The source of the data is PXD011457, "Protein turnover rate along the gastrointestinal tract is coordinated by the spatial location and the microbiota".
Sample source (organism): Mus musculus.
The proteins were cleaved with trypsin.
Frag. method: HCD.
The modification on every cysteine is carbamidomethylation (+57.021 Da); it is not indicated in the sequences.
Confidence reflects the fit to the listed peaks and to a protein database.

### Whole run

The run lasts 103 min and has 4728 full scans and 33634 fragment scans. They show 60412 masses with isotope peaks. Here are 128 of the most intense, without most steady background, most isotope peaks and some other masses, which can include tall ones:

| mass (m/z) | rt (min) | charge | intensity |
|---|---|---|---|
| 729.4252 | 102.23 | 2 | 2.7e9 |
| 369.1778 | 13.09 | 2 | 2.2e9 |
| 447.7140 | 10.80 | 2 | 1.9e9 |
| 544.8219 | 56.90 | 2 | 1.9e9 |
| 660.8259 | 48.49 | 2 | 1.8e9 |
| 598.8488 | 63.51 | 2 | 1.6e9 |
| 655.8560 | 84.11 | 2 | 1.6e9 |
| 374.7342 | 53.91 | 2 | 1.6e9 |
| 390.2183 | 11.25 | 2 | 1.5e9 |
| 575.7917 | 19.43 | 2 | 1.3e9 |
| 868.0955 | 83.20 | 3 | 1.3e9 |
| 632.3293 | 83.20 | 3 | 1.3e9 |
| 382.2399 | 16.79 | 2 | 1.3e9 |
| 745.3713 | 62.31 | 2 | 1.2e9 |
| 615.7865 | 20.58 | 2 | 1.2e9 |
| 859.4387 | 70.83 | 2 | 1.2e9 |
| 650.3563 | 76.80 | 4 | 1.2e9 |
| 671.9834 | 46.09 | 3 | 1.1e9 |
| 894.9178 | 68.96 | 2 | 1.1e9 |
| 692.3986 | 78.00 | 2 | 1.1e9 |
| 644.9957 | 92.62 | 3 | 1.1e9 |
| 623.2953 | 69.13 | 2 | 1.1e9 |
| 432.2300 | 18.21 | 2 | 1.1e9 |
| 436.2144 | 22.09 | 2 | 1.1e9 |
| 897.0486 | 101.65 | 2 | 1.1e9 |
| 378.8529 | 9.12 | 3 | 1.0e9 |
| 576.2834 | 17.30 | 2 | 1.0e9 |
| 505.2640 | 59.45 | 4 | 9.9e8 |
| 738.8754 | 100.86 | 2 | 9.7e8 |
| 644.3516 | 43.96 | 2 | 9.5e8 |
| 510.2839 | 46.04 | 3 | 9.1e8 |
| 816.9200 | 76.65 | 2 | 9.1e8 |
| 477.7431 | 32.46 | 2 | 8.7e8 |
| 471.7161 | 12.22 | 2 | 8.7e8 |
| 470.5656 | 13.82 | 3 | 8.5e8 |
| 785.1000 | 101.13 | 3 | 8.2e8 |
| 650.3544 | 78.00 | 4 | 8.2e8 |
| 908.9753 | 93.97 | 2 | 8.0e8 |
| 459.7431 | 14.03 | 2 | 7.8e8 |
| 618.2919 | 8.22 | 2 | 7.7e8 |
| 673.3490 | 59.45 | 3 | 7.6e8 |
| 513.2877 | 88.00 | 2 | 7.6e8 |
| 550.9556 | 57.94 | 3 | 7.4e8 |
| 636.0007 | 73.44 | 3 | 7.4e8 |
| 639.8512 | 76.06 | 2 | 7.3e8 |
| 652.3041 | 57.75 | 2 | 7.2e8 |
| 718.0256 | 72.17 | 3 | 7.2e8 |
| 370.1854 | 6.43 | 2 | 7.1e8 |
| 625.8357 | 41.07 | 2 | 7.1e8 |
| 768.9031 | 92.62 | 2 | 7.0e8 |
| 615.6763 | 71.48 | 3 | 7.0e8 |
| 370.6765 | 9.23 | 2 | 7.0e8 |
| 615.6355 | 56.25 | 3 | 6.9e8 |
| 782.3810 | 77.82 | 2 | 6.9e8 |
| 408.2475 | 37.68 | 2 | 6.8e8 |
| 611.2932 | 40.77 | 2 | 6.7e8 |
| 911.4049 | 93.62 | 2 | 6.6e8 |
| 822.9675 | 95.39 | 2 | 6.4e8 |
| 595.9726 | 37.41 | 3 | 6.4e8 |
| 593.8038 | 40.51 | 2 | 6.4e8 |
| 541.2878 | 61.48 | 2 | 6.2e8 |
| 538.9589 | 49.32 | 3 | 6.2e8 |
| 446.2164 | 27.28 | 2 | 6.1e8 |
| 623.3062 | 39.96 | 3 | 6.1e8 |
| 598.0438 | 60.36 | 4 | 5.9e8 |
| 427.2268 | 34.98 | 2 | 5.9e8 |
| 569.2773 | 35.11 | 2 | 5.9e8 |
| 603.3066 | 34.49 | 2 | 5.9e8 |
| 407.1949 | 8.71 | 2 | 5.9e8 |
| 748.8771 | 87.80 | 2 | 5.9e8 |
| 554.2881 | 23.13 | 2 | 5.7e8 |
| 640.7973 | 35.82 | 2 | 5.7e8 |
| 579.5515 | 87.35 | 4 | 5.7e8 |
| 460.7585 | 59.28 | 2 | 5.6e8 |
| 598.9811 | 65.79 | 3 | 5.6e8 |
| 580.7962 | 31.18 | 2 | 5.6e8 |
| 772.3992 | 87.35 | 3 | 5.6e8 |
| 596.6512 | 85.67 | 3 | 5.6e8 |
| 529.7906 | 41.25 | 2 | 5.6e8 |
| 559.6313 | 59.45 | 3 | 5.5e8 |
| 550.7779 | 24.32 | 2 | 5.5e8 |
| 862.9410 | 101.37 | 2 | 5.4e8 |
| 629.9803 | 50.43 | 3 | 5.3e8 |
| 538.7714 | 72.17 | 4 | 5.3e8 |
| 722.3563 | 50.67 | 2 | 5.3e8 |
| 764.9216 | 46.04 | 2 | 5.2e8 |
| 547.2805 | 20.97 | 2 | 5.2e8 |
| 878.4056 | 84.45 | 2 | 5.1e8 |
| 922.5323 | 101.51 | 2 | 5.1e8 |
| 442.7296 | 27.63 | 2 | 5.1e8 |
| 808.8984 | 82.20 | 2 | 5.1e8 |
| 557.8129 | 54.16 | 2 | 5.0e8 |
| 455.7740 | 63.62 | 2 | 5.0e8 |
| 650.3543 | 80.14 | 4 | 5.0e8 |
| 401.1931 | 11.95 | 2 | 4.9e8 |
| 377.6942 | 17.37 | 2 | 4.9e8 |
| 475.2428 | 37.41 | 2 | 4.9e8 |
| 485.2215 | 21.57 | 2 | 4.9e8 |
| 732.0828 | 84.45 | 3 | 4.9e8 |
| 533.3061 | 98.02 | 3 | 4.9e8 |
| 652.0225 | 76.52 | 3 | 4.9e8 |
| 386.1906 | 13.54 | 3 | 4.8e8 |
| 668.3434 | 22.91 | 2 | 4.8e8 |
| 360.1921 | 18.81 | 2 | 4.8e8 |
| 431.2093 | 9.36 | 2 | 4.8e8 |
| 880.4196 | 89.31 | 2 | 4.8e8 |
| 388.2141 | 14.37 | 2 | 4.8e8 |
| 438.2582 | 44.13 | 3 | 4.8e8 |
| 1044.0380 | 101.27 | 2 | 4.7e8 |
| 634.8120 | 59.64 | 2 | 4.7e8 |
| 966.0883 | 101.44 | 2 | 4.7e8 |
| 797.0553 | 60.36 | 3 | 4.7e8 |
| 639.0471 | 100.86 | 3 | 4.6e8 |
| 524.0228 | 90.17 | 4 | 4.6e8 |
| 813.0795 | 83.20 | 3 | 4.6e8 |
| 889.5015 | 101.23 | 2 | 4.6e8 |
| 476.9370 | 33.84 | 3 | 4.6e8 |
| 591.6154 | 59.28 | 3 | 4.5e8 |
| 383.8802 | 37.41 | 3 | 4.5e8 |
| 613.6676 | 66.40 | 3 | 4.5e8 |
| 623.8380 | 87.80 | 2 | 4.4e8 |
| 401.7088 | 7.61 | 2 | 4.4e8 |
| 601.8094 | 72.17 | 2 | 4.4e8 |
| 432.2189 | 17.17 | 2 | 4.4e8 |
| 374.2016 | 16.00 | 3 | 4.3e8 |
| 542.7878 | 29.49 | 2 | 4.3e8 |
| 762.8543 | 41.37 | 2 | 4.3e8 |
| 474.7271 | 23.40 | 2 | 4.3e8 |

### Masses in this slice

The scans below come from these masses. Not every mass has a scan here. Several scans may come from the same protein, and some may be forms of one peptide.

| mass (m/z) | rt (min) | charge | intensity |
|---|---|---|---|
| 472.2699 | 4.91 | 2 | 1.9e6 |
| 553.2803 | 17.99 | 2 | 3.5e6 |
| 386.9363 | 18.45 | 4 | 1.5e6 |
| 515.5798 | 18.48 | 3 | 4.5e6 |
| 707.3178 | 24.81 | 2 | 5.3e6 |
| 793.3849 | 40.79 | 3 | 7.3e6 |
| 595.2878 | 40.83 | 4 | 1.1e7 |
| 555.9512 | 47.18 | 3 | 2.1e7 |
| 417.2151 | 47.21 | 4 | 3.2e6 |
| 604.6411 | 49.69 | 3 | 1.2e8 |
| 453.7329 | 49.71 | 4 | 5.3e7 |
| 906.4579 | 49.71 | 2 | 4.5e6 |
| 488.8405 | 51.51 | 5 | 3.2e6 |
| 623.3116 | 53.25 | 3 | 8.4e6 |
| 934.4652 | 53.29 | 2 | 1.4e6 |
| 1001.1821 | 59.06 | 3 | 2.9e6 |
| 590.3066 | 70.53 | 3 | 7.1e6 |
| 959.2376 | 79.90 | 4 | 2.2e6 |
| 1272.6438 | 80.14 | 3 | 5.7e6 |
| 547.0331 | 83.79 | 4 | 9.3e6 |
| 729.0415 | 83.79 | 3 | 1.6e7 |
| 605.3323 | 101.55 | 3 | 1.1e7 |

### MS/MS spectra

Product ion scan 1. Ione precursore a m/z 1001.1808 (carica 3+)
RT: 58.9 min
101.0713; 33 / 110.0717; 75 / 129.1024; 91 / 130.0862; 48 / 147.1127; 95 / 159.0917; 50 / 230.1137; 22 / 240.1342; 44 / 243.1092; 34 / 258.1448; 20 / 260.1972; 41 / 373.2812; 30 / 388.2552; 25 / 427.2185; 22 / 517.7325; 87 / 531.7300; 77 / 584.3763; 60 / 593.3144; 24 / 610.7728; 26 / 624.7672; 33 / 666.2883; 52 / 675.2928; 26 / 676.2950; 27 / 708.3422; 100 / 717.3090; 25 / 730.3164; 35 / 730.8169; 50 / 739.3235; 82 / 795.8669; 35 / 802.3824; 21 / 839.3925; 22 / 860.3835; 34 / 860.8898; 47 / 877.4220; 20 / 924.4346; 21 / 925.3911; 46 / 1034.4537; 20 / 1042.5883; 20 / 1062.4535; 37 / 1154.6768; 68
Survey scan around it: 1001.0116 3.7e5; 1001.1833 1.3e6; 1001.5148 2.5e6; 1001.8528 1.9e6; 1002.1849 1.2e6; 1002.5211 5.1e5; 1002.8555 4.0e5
What each peak is:
* 101.0713 = imm. Q
* 110.0717 = imm. H
* 129.1024 = y1-H2O
* 130.0862 = y1-NH3
* 147.1127 = y1
* 159.0917 = imm. W
* 230.1137 = int(TQ)
* 240.1342 = int(EK-H2O)
* 243.1092 = int(NQ)
* 258.1448 = int(EK)
* 260.1972 = y2
* 373.2812 = y3
* 427.2185 = int(PTEV)
* 531.7300 = b9^2
* 593.3144 = b5
* 624.7672 = b10^2
* 666.2883 = b11-H2O^2
* 675.2928 = b11^2
* 708.3422 = b6
* 730.3164 = b12-H2O^2
* 730.8169 = b12-NH3^2
* 739.3235 = b12^2
* 795.8669 = b13^2
* 860.3835 = b14^2
* 860.8898 = b14^2 M+1
* 924.4346 = b15^2
* 925.3911 = b8
* 1034.4537 = a9
* 1062.4535 = b9
* 1154.6768 = y10
Candidates, best first:
1) RGHIEDCGHWTQIEKPTEVNQILIK [confident]
From: Bifunctional epoxide hydrolase 2 (Ephx2, P34914)

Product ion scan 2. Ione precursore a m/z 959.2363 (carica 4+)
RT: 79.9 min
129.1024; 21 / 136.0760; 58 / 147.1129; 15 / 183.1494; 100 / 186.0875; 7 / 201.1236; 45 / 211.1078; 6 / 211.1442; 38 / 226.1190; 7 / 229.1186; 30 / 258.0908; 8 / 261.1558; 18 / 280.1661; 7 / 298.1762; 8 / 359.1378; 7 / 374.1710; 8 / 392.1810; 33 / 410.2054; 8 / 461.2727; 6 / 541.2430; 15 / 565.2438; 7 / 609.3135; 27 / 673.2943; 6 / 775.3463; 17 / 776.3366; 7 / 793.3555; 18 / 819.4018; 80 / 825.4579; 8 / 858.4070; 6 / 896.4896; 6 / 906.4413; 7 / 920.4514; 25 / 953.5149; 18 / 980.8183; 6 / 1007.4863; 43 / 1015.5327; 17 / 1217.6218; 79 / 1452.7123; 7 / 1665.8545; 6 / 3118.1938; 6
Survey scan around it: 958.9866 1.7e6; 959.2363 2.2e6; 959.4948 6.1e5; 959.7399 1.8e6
What each peak is:
* 129.1024 = y1-H2O
* 136.0760 = imm. Y
* 147.1129 = y1
* 183.1494 = int(LP-CO)
* 186.0875 = int(QG)
* 201.1236 = a2
* 211.1078 = b2-H2O
* 211.1442 = int(LP)
* 229.1186 = b2
* 258.0908 = int(PC)
* 261.1558 = y2
* 280.1661 = int(PIS-H2O)
* 298.1762 = int(PIS)
* 359.1378 = int(TPC)
* 374.1710 = b3-H2O
* 392.1810 = b3
* 410.2054 = y7^2
* 461.2727 = y4
* 609.3135 = y11^2
* 673.2943 = int(PCTTVN)
* 775.3463 = b7-H2O
* 776.3366 = b7-NH3
* 793.3555 = b7
* 819.4018 = y7
* 906.4413 = b8
* 920.4514 = y8
* 1007.4863 = y9
* 1217.6218 = y11
Candidates, best first:
1) EVYMGNVIQGGEGQAP(ox)TRQATLGAGLPISTPCTTVNK at M+2 [probable]
From: Acetyl-CoA acetyltransferase, mitochondrial (Acat1, Q8QZT1)

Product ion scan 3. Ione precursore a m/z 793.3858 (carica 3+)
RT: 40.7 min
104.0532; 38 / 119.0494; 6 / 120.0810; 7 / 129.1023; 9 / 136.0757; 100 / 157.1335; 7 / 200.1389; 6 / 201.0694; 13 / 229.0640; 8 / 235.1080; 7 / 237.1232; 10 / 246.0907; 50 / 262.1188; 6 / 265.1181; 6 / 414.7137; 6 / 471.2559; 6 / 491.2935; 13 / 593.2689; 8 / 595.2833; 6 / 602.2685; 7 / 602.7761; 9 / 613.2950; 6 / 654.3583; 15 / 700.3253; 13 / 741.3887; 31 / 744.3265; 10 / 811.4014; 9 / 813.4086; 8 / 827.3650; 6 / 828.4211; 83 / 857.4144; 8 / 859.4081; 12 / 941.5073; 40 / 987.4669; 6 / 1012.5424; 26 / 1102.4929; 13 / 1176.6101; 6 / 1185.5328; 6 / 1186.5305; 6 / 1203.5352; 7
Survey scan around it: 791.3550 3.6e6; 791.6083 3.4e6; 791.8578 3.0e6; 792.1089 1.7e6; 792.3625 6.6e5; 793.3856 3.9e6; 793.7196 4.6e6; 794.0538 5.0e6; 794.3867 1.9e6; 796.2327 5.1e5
What each peak is:
* 104.0532 = imm. M
* 129.1023 = y1-H2O
* 136.0757 = imm. Y
* 229.0640 = b2-NH3
* 235.1080 = int(YA)
* 237.1232 = int(TY-CO)
* 246.0907 = b2
* 265.1181 = int(TY)
* 414.7137 = y7^2
* 471.2559 = y8^2
* 491.2935 = y4
* 593.2689 = b10-H2O^2
* 602.2685 = b10^2
* 654.3583 = y5
* 741.3887 = y6
* 811.4014 = y7-NH3
* 828.4211 = y7
* 859.4081 = b7
* 941.5073 = y8
* 987.4669 = b8
* 1012.5424 = y9
* 1102.4929 = b9
* 1185.5328 = b10-H2O
* 1186.5305 = b10-H2O M+1
* 1203.5352 = b10
Candidates, best first:
1) MNISRQEQDTYALSSYTRSK [confident]
From: Acetyl-CoA acetyltransferase, mitochondrial (Acat1, Q8QZT1)

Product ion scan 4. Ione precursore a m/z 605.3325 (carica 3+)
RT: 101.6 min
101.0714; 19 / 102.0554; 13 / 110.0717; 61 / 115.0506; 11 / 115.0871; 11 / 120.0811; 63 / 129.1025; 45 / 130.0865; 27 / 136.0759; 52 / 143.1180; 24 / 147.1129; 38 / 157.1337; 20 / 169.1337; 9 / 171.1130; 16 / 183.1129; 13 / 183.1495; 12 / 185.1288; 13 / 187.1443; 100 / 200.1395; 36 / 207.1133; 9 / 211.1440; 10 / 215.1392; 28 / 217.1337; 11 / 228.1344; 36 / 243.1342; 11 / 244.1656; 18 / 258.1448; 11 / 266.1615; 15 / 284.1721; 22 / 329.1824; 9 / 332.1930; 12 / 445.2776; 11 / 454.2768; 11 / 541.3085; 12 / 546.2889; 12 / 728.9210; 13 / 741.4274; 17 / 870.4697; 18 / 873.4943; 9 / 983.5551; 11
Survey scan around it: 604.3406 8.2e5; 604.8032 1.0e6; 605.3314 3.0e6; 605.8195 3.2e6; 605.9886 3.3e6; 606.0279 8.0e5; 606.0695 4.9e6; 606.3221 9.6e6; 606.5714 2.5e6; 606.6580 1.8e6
What each peak is:
* 102.0554 = imm. E
* 110.0717 = imm. H
* 120.0811 = imm. F
* 129.1025 = y1-H2O
* 130.0865 = y1-NH3
* 143.1180 = int(GL-CO)
* 147.1129 = y1
* 157.1337 = int(LA-CO)
* 171.1130 = int(GL)
* 185.1288 = int(LA)
* 187.1443 = a2
* 200.1395 = int(LN-CO)
* 215.1392 = b2
* 228.1344 = int(LN)
* 243.1342 = int(LE)
* 258.1448 = int(LSG)
* 266.1615 = y2-H2O
* 284.1721 = y2
* 329.1824 = b3
* 454.2768 = y4
* 541.3085 = y5
* 741.4274 = y7
* 870.4697 = y8
* 983.5551 = y9
Candidates, best first:
1) TLNLAGNFLESLSGLHK [confident]
From: Nischarin (Nisch, Q80TM9)

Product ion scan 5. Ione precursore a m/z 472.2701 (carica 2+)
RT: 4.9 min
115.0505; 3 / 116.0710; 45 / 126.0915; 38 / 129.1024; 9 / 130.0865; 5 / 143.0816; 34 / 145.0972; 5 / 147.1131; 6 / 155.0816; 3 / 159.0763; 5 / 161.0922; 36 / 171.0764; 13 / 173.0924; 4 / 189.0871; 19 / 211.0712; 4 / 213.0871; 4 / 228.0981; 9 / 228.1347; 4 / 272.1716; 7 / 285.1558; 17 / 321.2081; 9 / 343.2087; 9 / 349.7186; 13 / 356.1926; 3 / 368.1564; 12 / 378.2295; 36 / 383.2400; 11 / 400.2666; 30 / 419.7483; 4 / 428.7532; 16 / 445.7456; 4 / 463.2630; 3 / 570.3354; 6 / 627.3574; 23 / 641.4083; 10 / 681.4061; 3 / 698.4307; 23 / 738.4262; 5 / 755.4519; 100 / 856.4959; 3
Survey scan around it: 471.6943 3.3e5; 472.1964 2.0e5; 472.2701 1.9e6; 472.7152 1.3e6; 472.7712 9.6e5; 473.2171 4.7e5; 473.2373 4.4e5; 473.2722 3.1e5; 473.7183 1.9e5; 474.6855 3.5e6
What each peak is: no assignments
Candidates, best first: unassigned

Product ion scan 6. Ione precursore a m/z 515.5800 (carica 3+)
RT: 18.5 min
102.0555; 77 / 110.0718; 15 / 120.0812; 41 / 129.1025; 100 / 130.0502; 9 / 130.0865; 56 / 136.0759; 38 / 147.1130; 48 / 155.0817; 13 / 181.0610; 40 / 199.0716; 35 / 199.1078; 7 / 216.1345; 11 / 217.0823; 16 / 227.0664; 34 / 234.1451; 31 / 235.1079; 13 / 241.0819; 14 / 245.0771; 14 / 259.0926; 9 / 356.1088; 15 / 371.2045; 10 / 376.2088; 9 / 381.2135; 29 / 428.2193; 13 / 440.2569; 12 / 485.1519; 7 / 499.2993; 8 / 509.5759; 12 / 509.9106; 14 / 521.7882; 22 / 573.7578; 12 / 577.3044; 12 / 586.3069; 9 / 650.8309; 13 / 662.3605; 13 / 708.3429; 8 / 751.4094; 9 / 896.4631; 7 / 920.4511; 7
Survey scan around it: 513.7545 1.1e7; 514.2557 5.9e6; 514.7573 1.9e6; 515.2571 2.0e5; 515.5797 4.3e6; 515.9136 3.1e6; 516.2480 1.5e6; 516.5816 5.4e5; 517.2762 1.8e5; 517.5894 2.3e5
What each peak is:
* 102.0555 = a1
* 120.0812 = imm. F
* 129.1025 = y1-H2O
* 130.0865 = y1-NH3
* 136.0759 = imm. Y
* 147.1130 = y1
* 216.1345 = y2-H2O
* 217.0823 = a2
* 227.0664 = b2-H2O
* 234.1451 = y2
* 235.1079 = int(FS)
* 241.0819 = int(EE-H2O)
* 245.0771 = b2
* 259.0926 = int(EE)
* 356.1088 = b3-H2O
* 371.2045 = int(RVD)
* 376.2088 = y6^2
* 381.2135 = y3
* 440.2569 = y7^2
* 485.1519 = b4-H2O
* 499.2993 = int(KRVD)
* 509.5759 = parent-H2O^3
* 509.9106 = parent-H2O^3 M+1
* 521.7882 = y8^2
* 573.7578 = b9-H2O^2
* 577.3044 = y5-H2O
* 586.3069 = y9^2
* 650.8309 = y10^2
* 708.3429 = y11^2
* 751.4094 = y6
Candidates, best first:
1) EDEEYKRVDFSK [confident]
From: Acetyl-CoA acetyltransferase, mitochondrial (Acat1, Q8QZT1)

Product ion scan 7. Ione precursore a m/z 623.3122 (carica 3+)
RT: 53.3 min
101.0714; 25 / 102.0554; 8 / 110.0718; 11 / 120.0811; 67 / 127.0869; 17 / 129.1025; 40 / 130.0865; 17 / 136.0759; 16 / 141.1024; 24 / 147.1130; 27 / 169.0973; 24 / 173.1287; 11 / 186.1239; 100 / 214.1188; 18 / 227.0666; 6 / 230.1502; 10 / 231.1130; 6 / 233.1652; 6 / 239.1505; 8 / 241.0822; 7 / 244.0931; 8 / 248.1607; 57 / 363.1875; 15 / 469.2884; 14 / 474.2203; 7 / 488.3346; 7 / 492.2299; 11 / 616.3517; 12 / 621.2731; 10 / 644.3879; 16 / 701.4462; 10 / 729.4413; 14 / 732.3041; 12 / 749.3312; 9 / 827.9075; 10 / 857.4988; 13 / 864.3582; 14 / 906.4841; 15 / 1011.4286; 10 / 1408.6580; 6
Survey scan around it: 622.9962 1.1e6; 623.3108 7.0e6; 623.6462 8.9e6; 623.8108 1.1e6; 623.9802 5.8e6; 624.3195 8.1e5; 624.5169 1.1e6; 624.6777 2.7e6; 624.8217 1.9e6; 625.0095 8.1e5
What each peak is:
* 101.0714 = imm. Q
* 102.0554 = imm. E
* 120.0811 = imm. F
* 129.1025 = y1-H2O
* 130.0865 = y1-NH3
* 147.1130 = y1
* 186.1239 = a2
* 214.1188 = b2
* 230.1502 = y2-H2O
* 244.0931 = int(DQ)
* 248.1607 = y2
* 363.1875 = y3
* 469.2884 = b4
* 474.2203 = y4-H2O
* 492.2299 = y4
* 616.3517 = b5
* 621.2731 = y5
* 701.4462 = a6
* 729.4413 = b6
* 732.3041 = y6-NH3
* 749.3312 = y6
* 827.9075 = y13^2
* 857.4988 = b7
* 864.3582 = y7
* 1011.4286 = y8
Candidates, best first:
1) NVVRFIQFDQEEDTK [confident]
From: Ufm1-specific protease 2 (Ufsp2, Q99K23)

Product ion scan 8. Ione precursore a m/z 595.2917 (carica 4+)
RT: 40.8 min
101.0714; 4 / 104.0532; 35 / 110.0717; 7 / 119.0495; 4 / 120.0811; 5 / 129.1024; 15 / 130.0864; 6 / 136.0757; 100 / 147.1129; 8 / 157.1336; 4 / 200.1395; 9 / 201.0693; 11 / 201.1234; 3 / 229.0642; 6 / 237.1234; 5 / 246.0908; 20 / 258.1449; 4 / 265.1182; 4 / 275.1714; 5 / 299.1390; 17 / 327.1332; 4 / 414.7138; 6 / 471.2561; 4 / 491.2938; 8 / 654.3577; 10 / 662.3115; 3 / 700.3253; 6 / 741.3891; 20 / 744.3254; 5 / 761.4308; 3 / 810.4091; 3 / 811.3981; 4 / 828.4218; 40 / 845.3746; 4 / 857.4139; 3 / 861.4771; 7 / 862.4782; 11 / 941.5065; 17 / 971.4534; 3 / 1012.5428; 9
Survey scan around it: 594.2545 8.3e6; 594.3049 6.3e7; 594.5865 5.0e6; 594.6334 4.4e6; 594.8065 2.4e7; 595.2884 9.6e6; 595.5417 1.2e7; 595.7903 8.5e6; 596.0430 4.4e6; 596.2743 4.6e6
Same neutral mass as scan 3, at another charge and at about the same time. Recurring here: scan 3's y4, y5, y6, y7, y7^2, y8, y8^2 and y9.
What each peak is:
* 101.0714 = imm. Q
* 104.0532 = imm. M
* 129.1024 = y1-H2O
* 130.0864 = y1-NH3
* 136.0757 = imm. Y
* 147.1129 = y1
* 201.1234 = int(IS)
* 229.0642 = b2-NH3
* 237.1234 = int(TY-CO)
* 246.0908 = b2
* 265.1182 = int(TY)
* 414.7138 = y7^2
* 471.2561 = y8^2
* 491.2938 = y4
* 654.3577 = y5
* 741.3891 = y6
* 810.4091 = y7-H2O
* 811.3981 = y7-NH3
* 828.4218 = y7
* 941.5065 = y8
* 1012.5428 = y9
Candidates, best first:
1) MNISRQEQDTYALSSYTRSK [probable]
From: Acetyl-CoA acetyltransferase, mitochondrial (Acat1, Q8QZT1)

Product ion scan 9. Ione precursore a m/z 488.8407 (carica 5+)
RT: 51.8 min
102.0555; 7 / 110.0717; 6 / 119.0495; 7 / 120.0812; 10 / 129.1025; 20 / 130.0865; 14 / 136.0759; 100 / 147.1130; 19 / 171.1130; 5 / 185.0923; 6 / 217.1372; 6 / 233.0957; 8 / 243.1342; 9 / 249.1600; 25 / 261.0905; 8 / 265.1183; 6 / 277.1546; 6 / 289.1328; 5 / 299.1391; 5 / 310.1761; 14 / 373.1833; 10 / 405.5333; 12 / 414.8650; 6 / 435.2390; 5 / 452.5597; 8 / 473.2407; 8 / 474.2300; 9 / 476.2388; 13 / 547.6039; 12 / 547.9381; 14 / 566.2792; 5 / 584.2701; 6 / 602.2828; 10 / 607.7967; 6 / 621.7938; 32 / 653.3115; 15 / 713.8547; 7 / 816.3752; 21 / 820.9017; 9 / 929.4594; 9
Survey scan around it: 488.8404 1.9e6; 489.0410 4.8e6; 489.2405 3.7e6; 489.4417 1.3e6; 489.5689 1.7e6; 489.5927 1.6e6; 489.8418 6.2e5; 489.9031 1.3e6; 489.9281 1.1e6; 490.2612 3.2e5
What each peak is:
* 102.0555 = imm. E
* 110.0717 = imm. H
* 120.0812 = imm. F
* 129.1025 = y1-H2O
* 130.0865 = y1-NH3
* 136.0759 = imm. Y
* 147.1130 = y1
* 171.1130 = int(AV)
* 310.1761 = y2
* 373.1833 = b3
* 414.8650 = b10^3
* 452.5597 = b11^3
* 473.2407 = y3
* 474.2300 = b4
* 476.2388 = b12^3
* 547.6039 = b14^3
* 547.9381 = b14^3 M+1
* 584.2701 = y4-H2O
* 602.2828 = y4
* 621.7938 = b10^2
* 713.8547 = b12^2
* 820.9017 = b14^2
Candidates, best first:
1) RSETPFARCHLAVDPTEYYK [confident]
From: Mucin-2 (Muc2, Q80Z19)
Probable co-eluting peptide: YLEMIYSMCKK (3+, m/z 489.23): b2 277.1546, y3 435.2390, y4 566.2792, y5 653.3115, y6 816.3752, y7 929.4594

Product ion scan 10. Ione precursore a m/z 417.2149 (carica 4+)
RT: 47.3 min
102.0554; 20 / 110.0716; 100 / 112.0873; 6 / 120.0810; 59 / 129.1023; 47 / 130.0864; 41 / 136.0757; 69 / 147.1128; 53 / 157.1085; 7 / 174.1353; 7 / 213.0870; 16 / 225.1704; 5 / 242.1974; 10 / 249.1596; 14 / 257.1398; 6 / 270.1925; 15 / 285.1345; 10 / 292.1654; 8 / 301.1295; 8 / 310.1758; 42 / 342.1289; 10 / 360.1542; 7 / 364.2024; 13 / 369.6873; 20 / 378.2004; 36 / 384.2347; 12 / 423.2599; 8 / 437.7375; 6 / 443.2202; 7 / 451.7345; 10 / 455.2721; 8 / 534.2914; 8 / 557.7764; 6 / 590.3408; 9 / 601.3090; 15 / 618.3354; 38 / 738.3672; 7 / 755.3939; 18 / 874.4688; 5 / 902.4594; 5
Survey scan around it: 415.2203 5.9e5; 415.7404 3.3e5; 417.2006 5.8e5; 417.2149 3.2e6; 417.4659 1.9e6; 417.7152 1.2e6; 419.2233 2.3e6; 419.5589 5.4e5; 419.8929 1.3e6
What each peak is:
* 102.0554 = imm. E
* 110.0716 = imm. H
* 112.0873 = imm. R-NH3
* 120.0810 = imm. F
* 129.1023 = y1-H2O
* 130.0864 = y1-NH3
* 136.0757 = imm. Y
* 147.1128 = y1
* 213.0870 = int(PD)
* 242.1974 = a2
* 257.1398 = int(HF-CO)
* 270.1925 = b2
* 285.1345 = int(HF)
* 292.1654 = y2-H2O
* 301.1295 = int(YH)
* 310.1758 = y2
* 342.1289 = int(PDE)
* 360.1542 = int(FPD)
* 369.6873 = b6-NH3^2
* 378.2004 = b6^2
* 384.2347 = b3
* 423.2599 = y3
* 443.2202 = b7-NH3^2
* 451.7345 = b7^2
* 455.2721 = b4
* 534.2914 = y4-H2O
* 557.7764 = b9^2
* 590.3408 = a5
* 601.3090 = b5-NH3
* 618.3354 = b5
* 738.3672 = b6-NH3
* 755.3939 = b6
* 874.4688 = a7
* 902.4594 = b7
Candidates, best first:
1) RINAYHFPDELYK [confident]
From: Ufm1-specific protease 2 (Ufsp2, Q99K23)

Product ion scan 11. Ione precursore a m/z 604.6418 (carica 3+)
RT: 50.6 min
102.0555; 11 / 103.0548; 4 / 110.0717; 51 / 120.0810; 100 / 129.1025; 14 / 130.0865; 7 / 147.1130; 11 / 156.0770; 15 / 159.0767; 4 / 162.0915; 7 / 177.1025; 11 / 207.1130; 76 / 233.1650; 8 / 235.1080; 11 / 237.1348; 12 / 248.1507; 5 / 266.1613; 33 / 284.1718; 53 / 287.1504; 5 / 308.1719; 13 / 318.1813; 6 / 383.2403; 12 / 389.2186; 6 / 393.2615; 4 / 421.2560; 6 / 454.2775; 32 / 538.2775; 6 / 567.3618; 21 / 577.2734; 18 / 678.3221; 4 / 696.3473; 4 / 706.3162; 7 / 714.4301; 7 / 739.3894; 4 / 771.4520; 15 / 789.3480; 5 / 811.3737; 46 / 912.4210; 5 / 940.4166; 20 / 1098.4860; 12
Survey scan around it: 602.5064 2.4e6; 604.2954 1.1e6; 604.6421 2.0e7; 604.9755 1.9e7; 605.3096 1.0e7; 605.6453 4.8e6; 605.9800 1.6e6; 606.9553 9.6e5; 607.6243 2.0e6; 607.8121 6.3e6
What each peak is:
* 102.0555 = imm. E
* 110.0717 = imm. H
* 120.0810 = imm. F
* 129.1025 = y1-H2O
* 130.0865 = y1-NH3
* 147.1130 = y1
* 159.0767 = int(AS)
* 207.1130 = a2
* 235.1080 = b2
* 237.1348 = int(VH)
* 266.1613 = y2-H2O
* 284.1718 = y2
* 308.1719 = int(AVH)
* 318.1813 = int(GFI)
* 383.2403 = y3
* 389.2186 = int(GFIA)
* 421.2560 = int(IAVH)
* 454.2775 = y4
* 538.2775 = b4
* 567.3618 = y5
* 696.3473 = b6
* 714.4301 = y6
* 771.4520 = y7
* 811.3737 = b7
* 912.4210 = a8
* 940.4166 = b8
* 1098.4860 = b10
Candidates, best first:
1) SFFRASDETGFIAVHK [confident]
From: Bifunctional epoxide hydrolase 2 (Ephx2, P34914)

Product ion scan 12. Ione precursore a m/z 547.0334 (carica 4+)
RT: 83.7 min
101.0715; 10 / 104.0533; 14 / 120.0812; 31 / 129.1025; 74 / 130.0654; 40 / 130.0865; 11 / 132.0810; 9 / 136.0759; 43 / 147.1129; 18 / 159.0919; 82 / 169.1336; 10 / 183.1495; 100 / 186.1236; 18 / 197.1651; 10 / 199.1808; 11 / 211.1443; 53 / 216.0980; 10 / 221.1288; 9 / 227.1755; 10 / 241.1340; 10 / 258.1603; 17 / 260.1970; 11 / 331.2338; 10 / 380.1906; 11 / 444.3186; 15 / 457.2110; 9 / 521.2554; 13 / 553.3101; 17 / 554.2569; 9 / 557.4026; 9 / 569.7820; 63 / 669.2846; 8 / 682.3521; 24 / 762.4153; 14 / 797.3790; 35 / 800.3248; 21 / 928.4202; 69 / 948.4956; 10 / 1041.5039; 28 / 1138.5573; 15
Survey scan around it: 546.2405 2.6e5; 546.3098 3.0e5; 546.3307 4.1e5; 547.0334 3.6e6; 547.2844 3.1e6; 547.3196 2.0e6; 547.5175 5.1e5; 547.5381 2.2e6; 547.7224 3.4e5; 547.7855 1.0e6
What each peak is:
* 101.0715 = imm. Q
* 104.0533 = imm. M
* 120.0812 = imm. F
* 129.1025 = y1-H2O
* 130.0865 = y1-NH3
* 136.0759 = imm. Y
* 147.1129 = y1
* 159.0919 = imm. W
* 183.1495 = int(PL-CO)
* 186.1236 = b2
* 211.1443 = int(PL)
* 216.0980 = int(SQ)
* 380.1906 = y9^3
* 457.2110 = int(PLMD)
* 521.2554 = y8^2
* 553.3101 = y4
* 569.7820 = y9^2
* 682.3521 = y5
* 762.4153 = b7
* 797.3790 = y6
* 928.4202 = y7
* 948.4956 = b8
* 1041.5039 = y8
* 1138.5573 = y9
Candidates, best first:
1) GKITFSQWVPLMDESYRK [confident]
From: Bifunctional epoxide hydrolase 2 (Ephx2, P34914)

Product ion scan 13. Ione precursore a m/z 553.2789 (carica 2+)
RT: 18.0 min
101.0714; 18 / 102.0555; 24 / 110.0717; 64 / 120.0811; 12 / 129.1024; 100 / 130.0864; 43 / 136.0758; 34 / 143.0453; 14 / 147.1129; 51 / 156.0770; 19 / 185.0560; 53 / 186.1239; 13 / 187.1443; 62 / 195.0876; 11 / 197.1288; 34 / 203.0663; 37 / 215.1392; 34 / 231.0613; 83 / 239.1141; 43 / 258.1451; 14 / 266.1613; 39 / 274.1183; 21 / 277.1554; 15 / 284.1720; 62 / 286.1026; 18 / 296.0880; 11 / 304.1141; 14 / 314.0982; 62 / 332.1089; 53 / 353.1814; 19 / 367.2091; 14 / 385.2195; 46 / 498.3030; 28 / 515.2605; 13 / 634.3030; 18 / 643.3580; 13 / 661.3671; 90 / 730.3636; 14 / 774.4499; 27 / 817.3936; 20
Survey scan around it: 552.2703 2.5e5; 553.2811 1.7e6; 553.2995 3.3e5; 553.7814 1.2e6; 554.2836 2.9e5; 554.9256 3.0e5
What each peak is:
* 110.0717 = imm. H
* 129.1024 = y1-H2O
* 130.0864 = y1-NH3
* 136.0758 = imm. Y
* 147.1129 = y1
* 187.1443 = int(TI-CO)
* 197.1288 = int(TI-H2O)
* 203.0663 = a2
* 215.1392 = int(TI)
* 231.0613 = b2
* 239.1141 = int(TH)
* 266.1613 = y2-H2O
* 277.1554 = int(IY)
* 284.1720 = y2
* 304.1141 = a3
* 314.0982 = b3-H2O
* 332.1089 = b3
* 367.2091 = y3-H2O
* 385.2195 = y3
* 498.3030 = y4
* 515.2605 = int(YLTH)
* 643.3580 = y5-H2O
* 661.3671 = y5
* 774.4499 = y6
Candidates, best first:
1) DDTIYLTHK [confident]
From: Mucin-2 (Muc2, Q80Z19)

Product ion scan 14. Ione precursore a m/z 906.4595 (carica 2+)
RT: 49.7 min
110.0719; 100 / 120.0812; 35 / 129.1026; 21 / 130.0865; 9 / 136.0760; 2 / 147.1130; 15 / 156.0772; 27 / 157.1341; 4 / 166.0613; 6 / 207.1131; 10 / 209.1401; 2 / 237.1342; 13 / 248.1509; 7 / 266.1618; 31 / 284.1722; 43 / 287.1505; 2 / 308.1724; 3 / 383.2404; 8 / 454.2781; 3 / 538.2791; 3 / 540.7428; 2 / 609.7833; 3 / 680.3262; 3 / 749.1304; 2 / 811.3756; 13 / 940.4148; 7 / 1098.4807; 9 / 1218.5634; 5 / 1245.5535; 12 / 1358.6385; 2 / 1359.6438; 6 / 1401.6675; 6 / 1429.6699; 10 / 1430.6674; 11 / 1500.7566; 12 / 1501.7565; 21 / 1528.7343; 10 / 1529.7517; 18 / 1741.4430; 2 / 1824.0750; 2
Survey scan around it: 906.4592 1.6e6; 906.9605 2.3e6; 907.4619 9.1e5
Same neutral mass as scan 11, in a different charge state. Recurring here: scan 11's b4, b7, b8, b10, y1, y2, y3 and y4.
What each peak is:
* 110.0719 = imm. H
* 120.0812 = imm. F
* 129.1026 = y1-H2O
* 130.0865 = y1-NH3
* 147.1130 = y1
* 207.1131 = a2
* 209.1401 = int(VH-CO)
* 237.1342 = int(VH)
* 266.1618 = y2-H2O
* 284.1722 = y2
* 308.1724 = int(AVH)
* 383.2404 = y3
* 454.2781 = y4
* 538.2791 = b4
* 540.7428 = b10-H2O^2
* 811.3756 = b7
* 940.4148 = b8
* 1098.4807 = b10
* 1245.5535 = b11
* 1358.6385 = b12
* 1429.6699 = b13
* 1430.6674 = b13 M+1
* 1500.7566 = a14
* 1501.7565 = a14 M+1
* 1528.7343 = b14
Candidates, best first:
1) SFFRASDETGFIAVHK [confident]
From: Bifunctional epoxide hydrolase 2 (Ephx2, P34914)

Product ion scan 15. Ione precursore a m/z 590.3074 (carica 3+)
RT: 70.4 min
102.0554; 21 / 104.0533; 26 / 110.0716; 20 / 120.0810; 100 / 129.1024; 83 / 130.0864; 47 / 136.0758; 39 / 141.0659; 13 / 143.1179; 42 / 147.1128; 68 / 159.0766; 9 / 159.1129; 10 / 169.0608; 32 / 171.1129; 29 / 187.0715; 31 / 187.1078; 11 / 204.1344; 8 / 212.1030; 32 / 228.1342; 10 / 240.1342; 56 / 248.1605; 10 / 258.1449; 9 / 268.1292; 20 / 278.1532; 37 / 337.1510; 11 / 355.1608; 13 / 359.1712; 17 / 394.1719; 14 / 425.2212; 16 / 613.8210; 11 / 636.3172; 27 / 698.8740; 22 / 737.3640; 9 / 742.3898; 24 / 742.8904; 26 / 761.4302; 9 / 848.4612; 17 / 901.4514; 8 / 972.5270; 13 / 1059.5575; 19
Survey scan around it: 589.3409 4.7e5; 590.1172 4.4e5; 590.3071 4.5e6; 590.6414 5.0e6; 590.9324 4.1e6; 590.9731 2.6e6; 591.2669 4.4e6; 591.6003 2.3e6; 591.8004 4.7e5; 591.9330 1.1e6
What each peak is:
* 102.0554 = a1
* 104.0533 = imm. M
* 120.0810 = imm. F
* 129.1024 = y1-H2O
* 130.0864 = y1-NH3
* 136.0758 = imm. Y
* 143.1179 = int(GL-CO)
* 147.1128 = y1
* 159.0766 = a2
* 159.1129 = int(VS-CO)
* 169.0608 = b2-H2O
* 171.1129 = int(GL)
* 187.0715 = b2
* 187.1078 = int(VS)
* 212.1030 = int(PN)
* 258.1449 = a3
* 268.1292 = b3-H2O
* 278.1532 = y2
* 355.1608 = b4-H2O
* 359.1712 = int(PNF)
* 425.2212 = y3
* 613.8210 = y10^2
* 636.3172 = y5
* 698.8740 = y12^2
* 737.3640 = y6
* 742.3898 = y13^2
* 742.8904 = y13^2 M+1
* 901.4514 = b9-H2O
Candidates, best first:
1) EGVSGLYRGITPNFMK [confident]
From: Mitochondrial adenyl nucleotide antiporter SLC25A24 (Slc25a24, Q8BMD8)

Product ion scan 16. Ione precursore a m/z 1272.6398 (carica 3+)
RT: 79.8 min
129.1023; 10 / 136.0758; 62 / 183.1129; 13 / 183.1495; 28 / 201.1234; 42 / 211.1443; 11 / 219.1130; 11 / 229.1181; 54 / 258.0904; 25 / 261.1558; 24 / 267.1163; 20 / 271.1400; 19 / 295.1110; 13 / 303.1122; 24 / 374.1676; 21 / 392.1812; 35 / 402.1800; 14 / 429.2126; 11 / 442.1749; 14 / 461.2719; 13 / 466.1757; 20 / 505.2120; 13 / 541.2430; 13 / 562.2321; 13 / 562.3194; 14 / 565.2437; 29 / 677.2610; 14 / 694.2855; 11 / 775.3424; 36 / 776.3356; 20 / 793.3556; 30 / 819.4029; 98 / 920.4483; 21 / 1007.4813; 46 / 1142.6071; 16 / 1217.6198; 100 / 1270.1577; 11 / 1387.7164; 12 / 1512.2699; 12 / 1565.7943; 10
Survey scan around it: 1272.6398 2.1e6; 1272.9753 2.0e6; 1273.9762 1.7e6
What each peak is:
* 129.1023 = y1-H2O
* 136.0758 = imm. Y
* 183.1495 = int(LP-CO)
* 201.1234 = a2
* 211.1443 = int(LP)
* 229.1181 = b2
* 258.0904 = int(PC)
* 261.1558 = y2
* 267.1163 = int(YM-CO)
* 271.1400 = int(GNV)
* 295.1110 = int(YM)
* 303.1122 = int(MGN)
* 374.1676 = b3-H2O
* 392.1812 = b3
* 402.1800 = int(MGNV)
* 461.2719 = y4
* 466.1757 = int(YMGN)
* 505.2120 = b4-H2O
* 562.2321 = b5-H2O
* 562.3194 = y5
* 677.2610 = b6-NH3
* 694.2855 = b6
* 775.3424 = b7-H2O
* 793.3556 = b7
* 819.4029 = y7
* 920.4483 = y8
* 1007.4813 = y9
* 1217.6198 = y11
* 1270.1577 = y25^2
* 1387.7164 = y13
* 1512.2699 = y30^2
Candidates, best first:
1) EVYMGNVIQGGEGQAPTRQATLGAGLPISTPCTTVNK [probable]
From: Acetyl-CoA acetyltransferase, mitochondrial (Acat1, Q8QZT1)

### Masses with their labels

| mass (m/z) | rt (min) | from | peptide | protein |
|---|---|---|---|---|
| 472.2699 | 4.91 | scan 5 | unlabelled | - |
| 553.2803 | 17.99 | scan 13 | DDTIYLTHK | Muc2 |
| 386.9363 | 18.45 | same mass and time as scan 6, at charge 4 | EDEEYKRVDFSK | Acat1 |
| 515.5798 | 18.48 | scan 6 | EDEEYKRVDFSK | Acat1 |
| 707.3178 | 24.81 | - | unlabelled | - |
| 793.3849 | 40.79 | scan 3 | MNISRQEQDTYALSSYTRSK | Acat1 |
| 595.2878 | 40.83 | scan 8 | MNISRQEQDTYALSSYTRSK | Acat1 |
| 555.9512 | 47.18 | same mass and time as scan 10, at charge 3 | RINAYHFPDELYK | Ufsp2 |
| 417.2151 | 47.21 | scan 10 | RINAYHFPDELYK | Ufsp2 |
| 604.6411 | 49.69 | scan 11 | SFFRASDETGFIAVHK | Ephx2 |
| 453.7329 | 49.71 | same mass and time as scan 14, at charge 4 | SFFRASDETGFIAVHK | Ephx2 |
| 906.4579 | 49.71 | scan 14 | SFFRASDETGFIAVHK | Ephx2 |
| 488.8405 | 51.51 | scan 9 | RSETPFARCHLAVDPTEYYK | Muc2 |
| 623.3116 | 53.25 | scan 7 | NVVRFIQFDQEEDTK | Ufsp2 |
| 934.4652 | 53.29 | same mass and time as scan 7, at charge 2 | NVVRFIQFDQEEDTK | Ufsp2 |
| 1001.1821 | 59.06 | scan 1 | RGHIEDCGHWTQIEKPTEVNQILIK | Ephx2 |
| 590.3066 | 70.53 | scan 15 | EGVSGLYRGITPNFMK | Slc25a24 |
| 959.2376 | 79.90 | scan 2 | EVYMGNVIQGGEGQAP(ox)TRQATLGAGLPISTPCTTVNK at M+2 | Acat1 |
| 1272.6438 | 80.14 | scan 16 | EVYMGNVIQGGEGQAPTRQATLGAGLPISTPCTTVNK | Acat1 |
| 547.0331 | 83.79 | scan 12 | GKITFSQWVPLMDESYRK | Ephx2 |
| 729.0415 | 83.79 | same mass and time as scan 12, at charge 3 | GKITFSQWVPLMDESYRK | Ephx2 |
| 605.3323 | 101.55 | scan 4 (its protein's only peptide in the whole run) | TLNLAGNFLESLSGLHK | Nisch (rests on one peptide) |

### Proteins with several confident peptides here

- Scans 1, 11, 12 and 14: 3 peptides of Bifunctional epoxide hydrolase 2 (Ephx2, P34914). These scans cover residues 56-73, 405-420 and 515-539 of its 554 residues.
- Scans 2, 3, 6, 8 and 16: 3 peptides of Acetyl-CoA acetyltransferase, mitochondrial (Acat1, Q8QZT1). These scans cover residues 85-121, 201-220 and 249-260 of its 424 residues.
- Scans 7 and 10: 2 peptides of Ufm1-specific protease 2 (Ufsp2, Q99K23). These scans cover residues 75-89 and 237-249 of its 461 residues.
- Scans 9 and 13: 2 peptides of Mucin-2 (Muc2, Q80Z19). These scans cover residues 97-105 and 591-610 of its 4576 residues.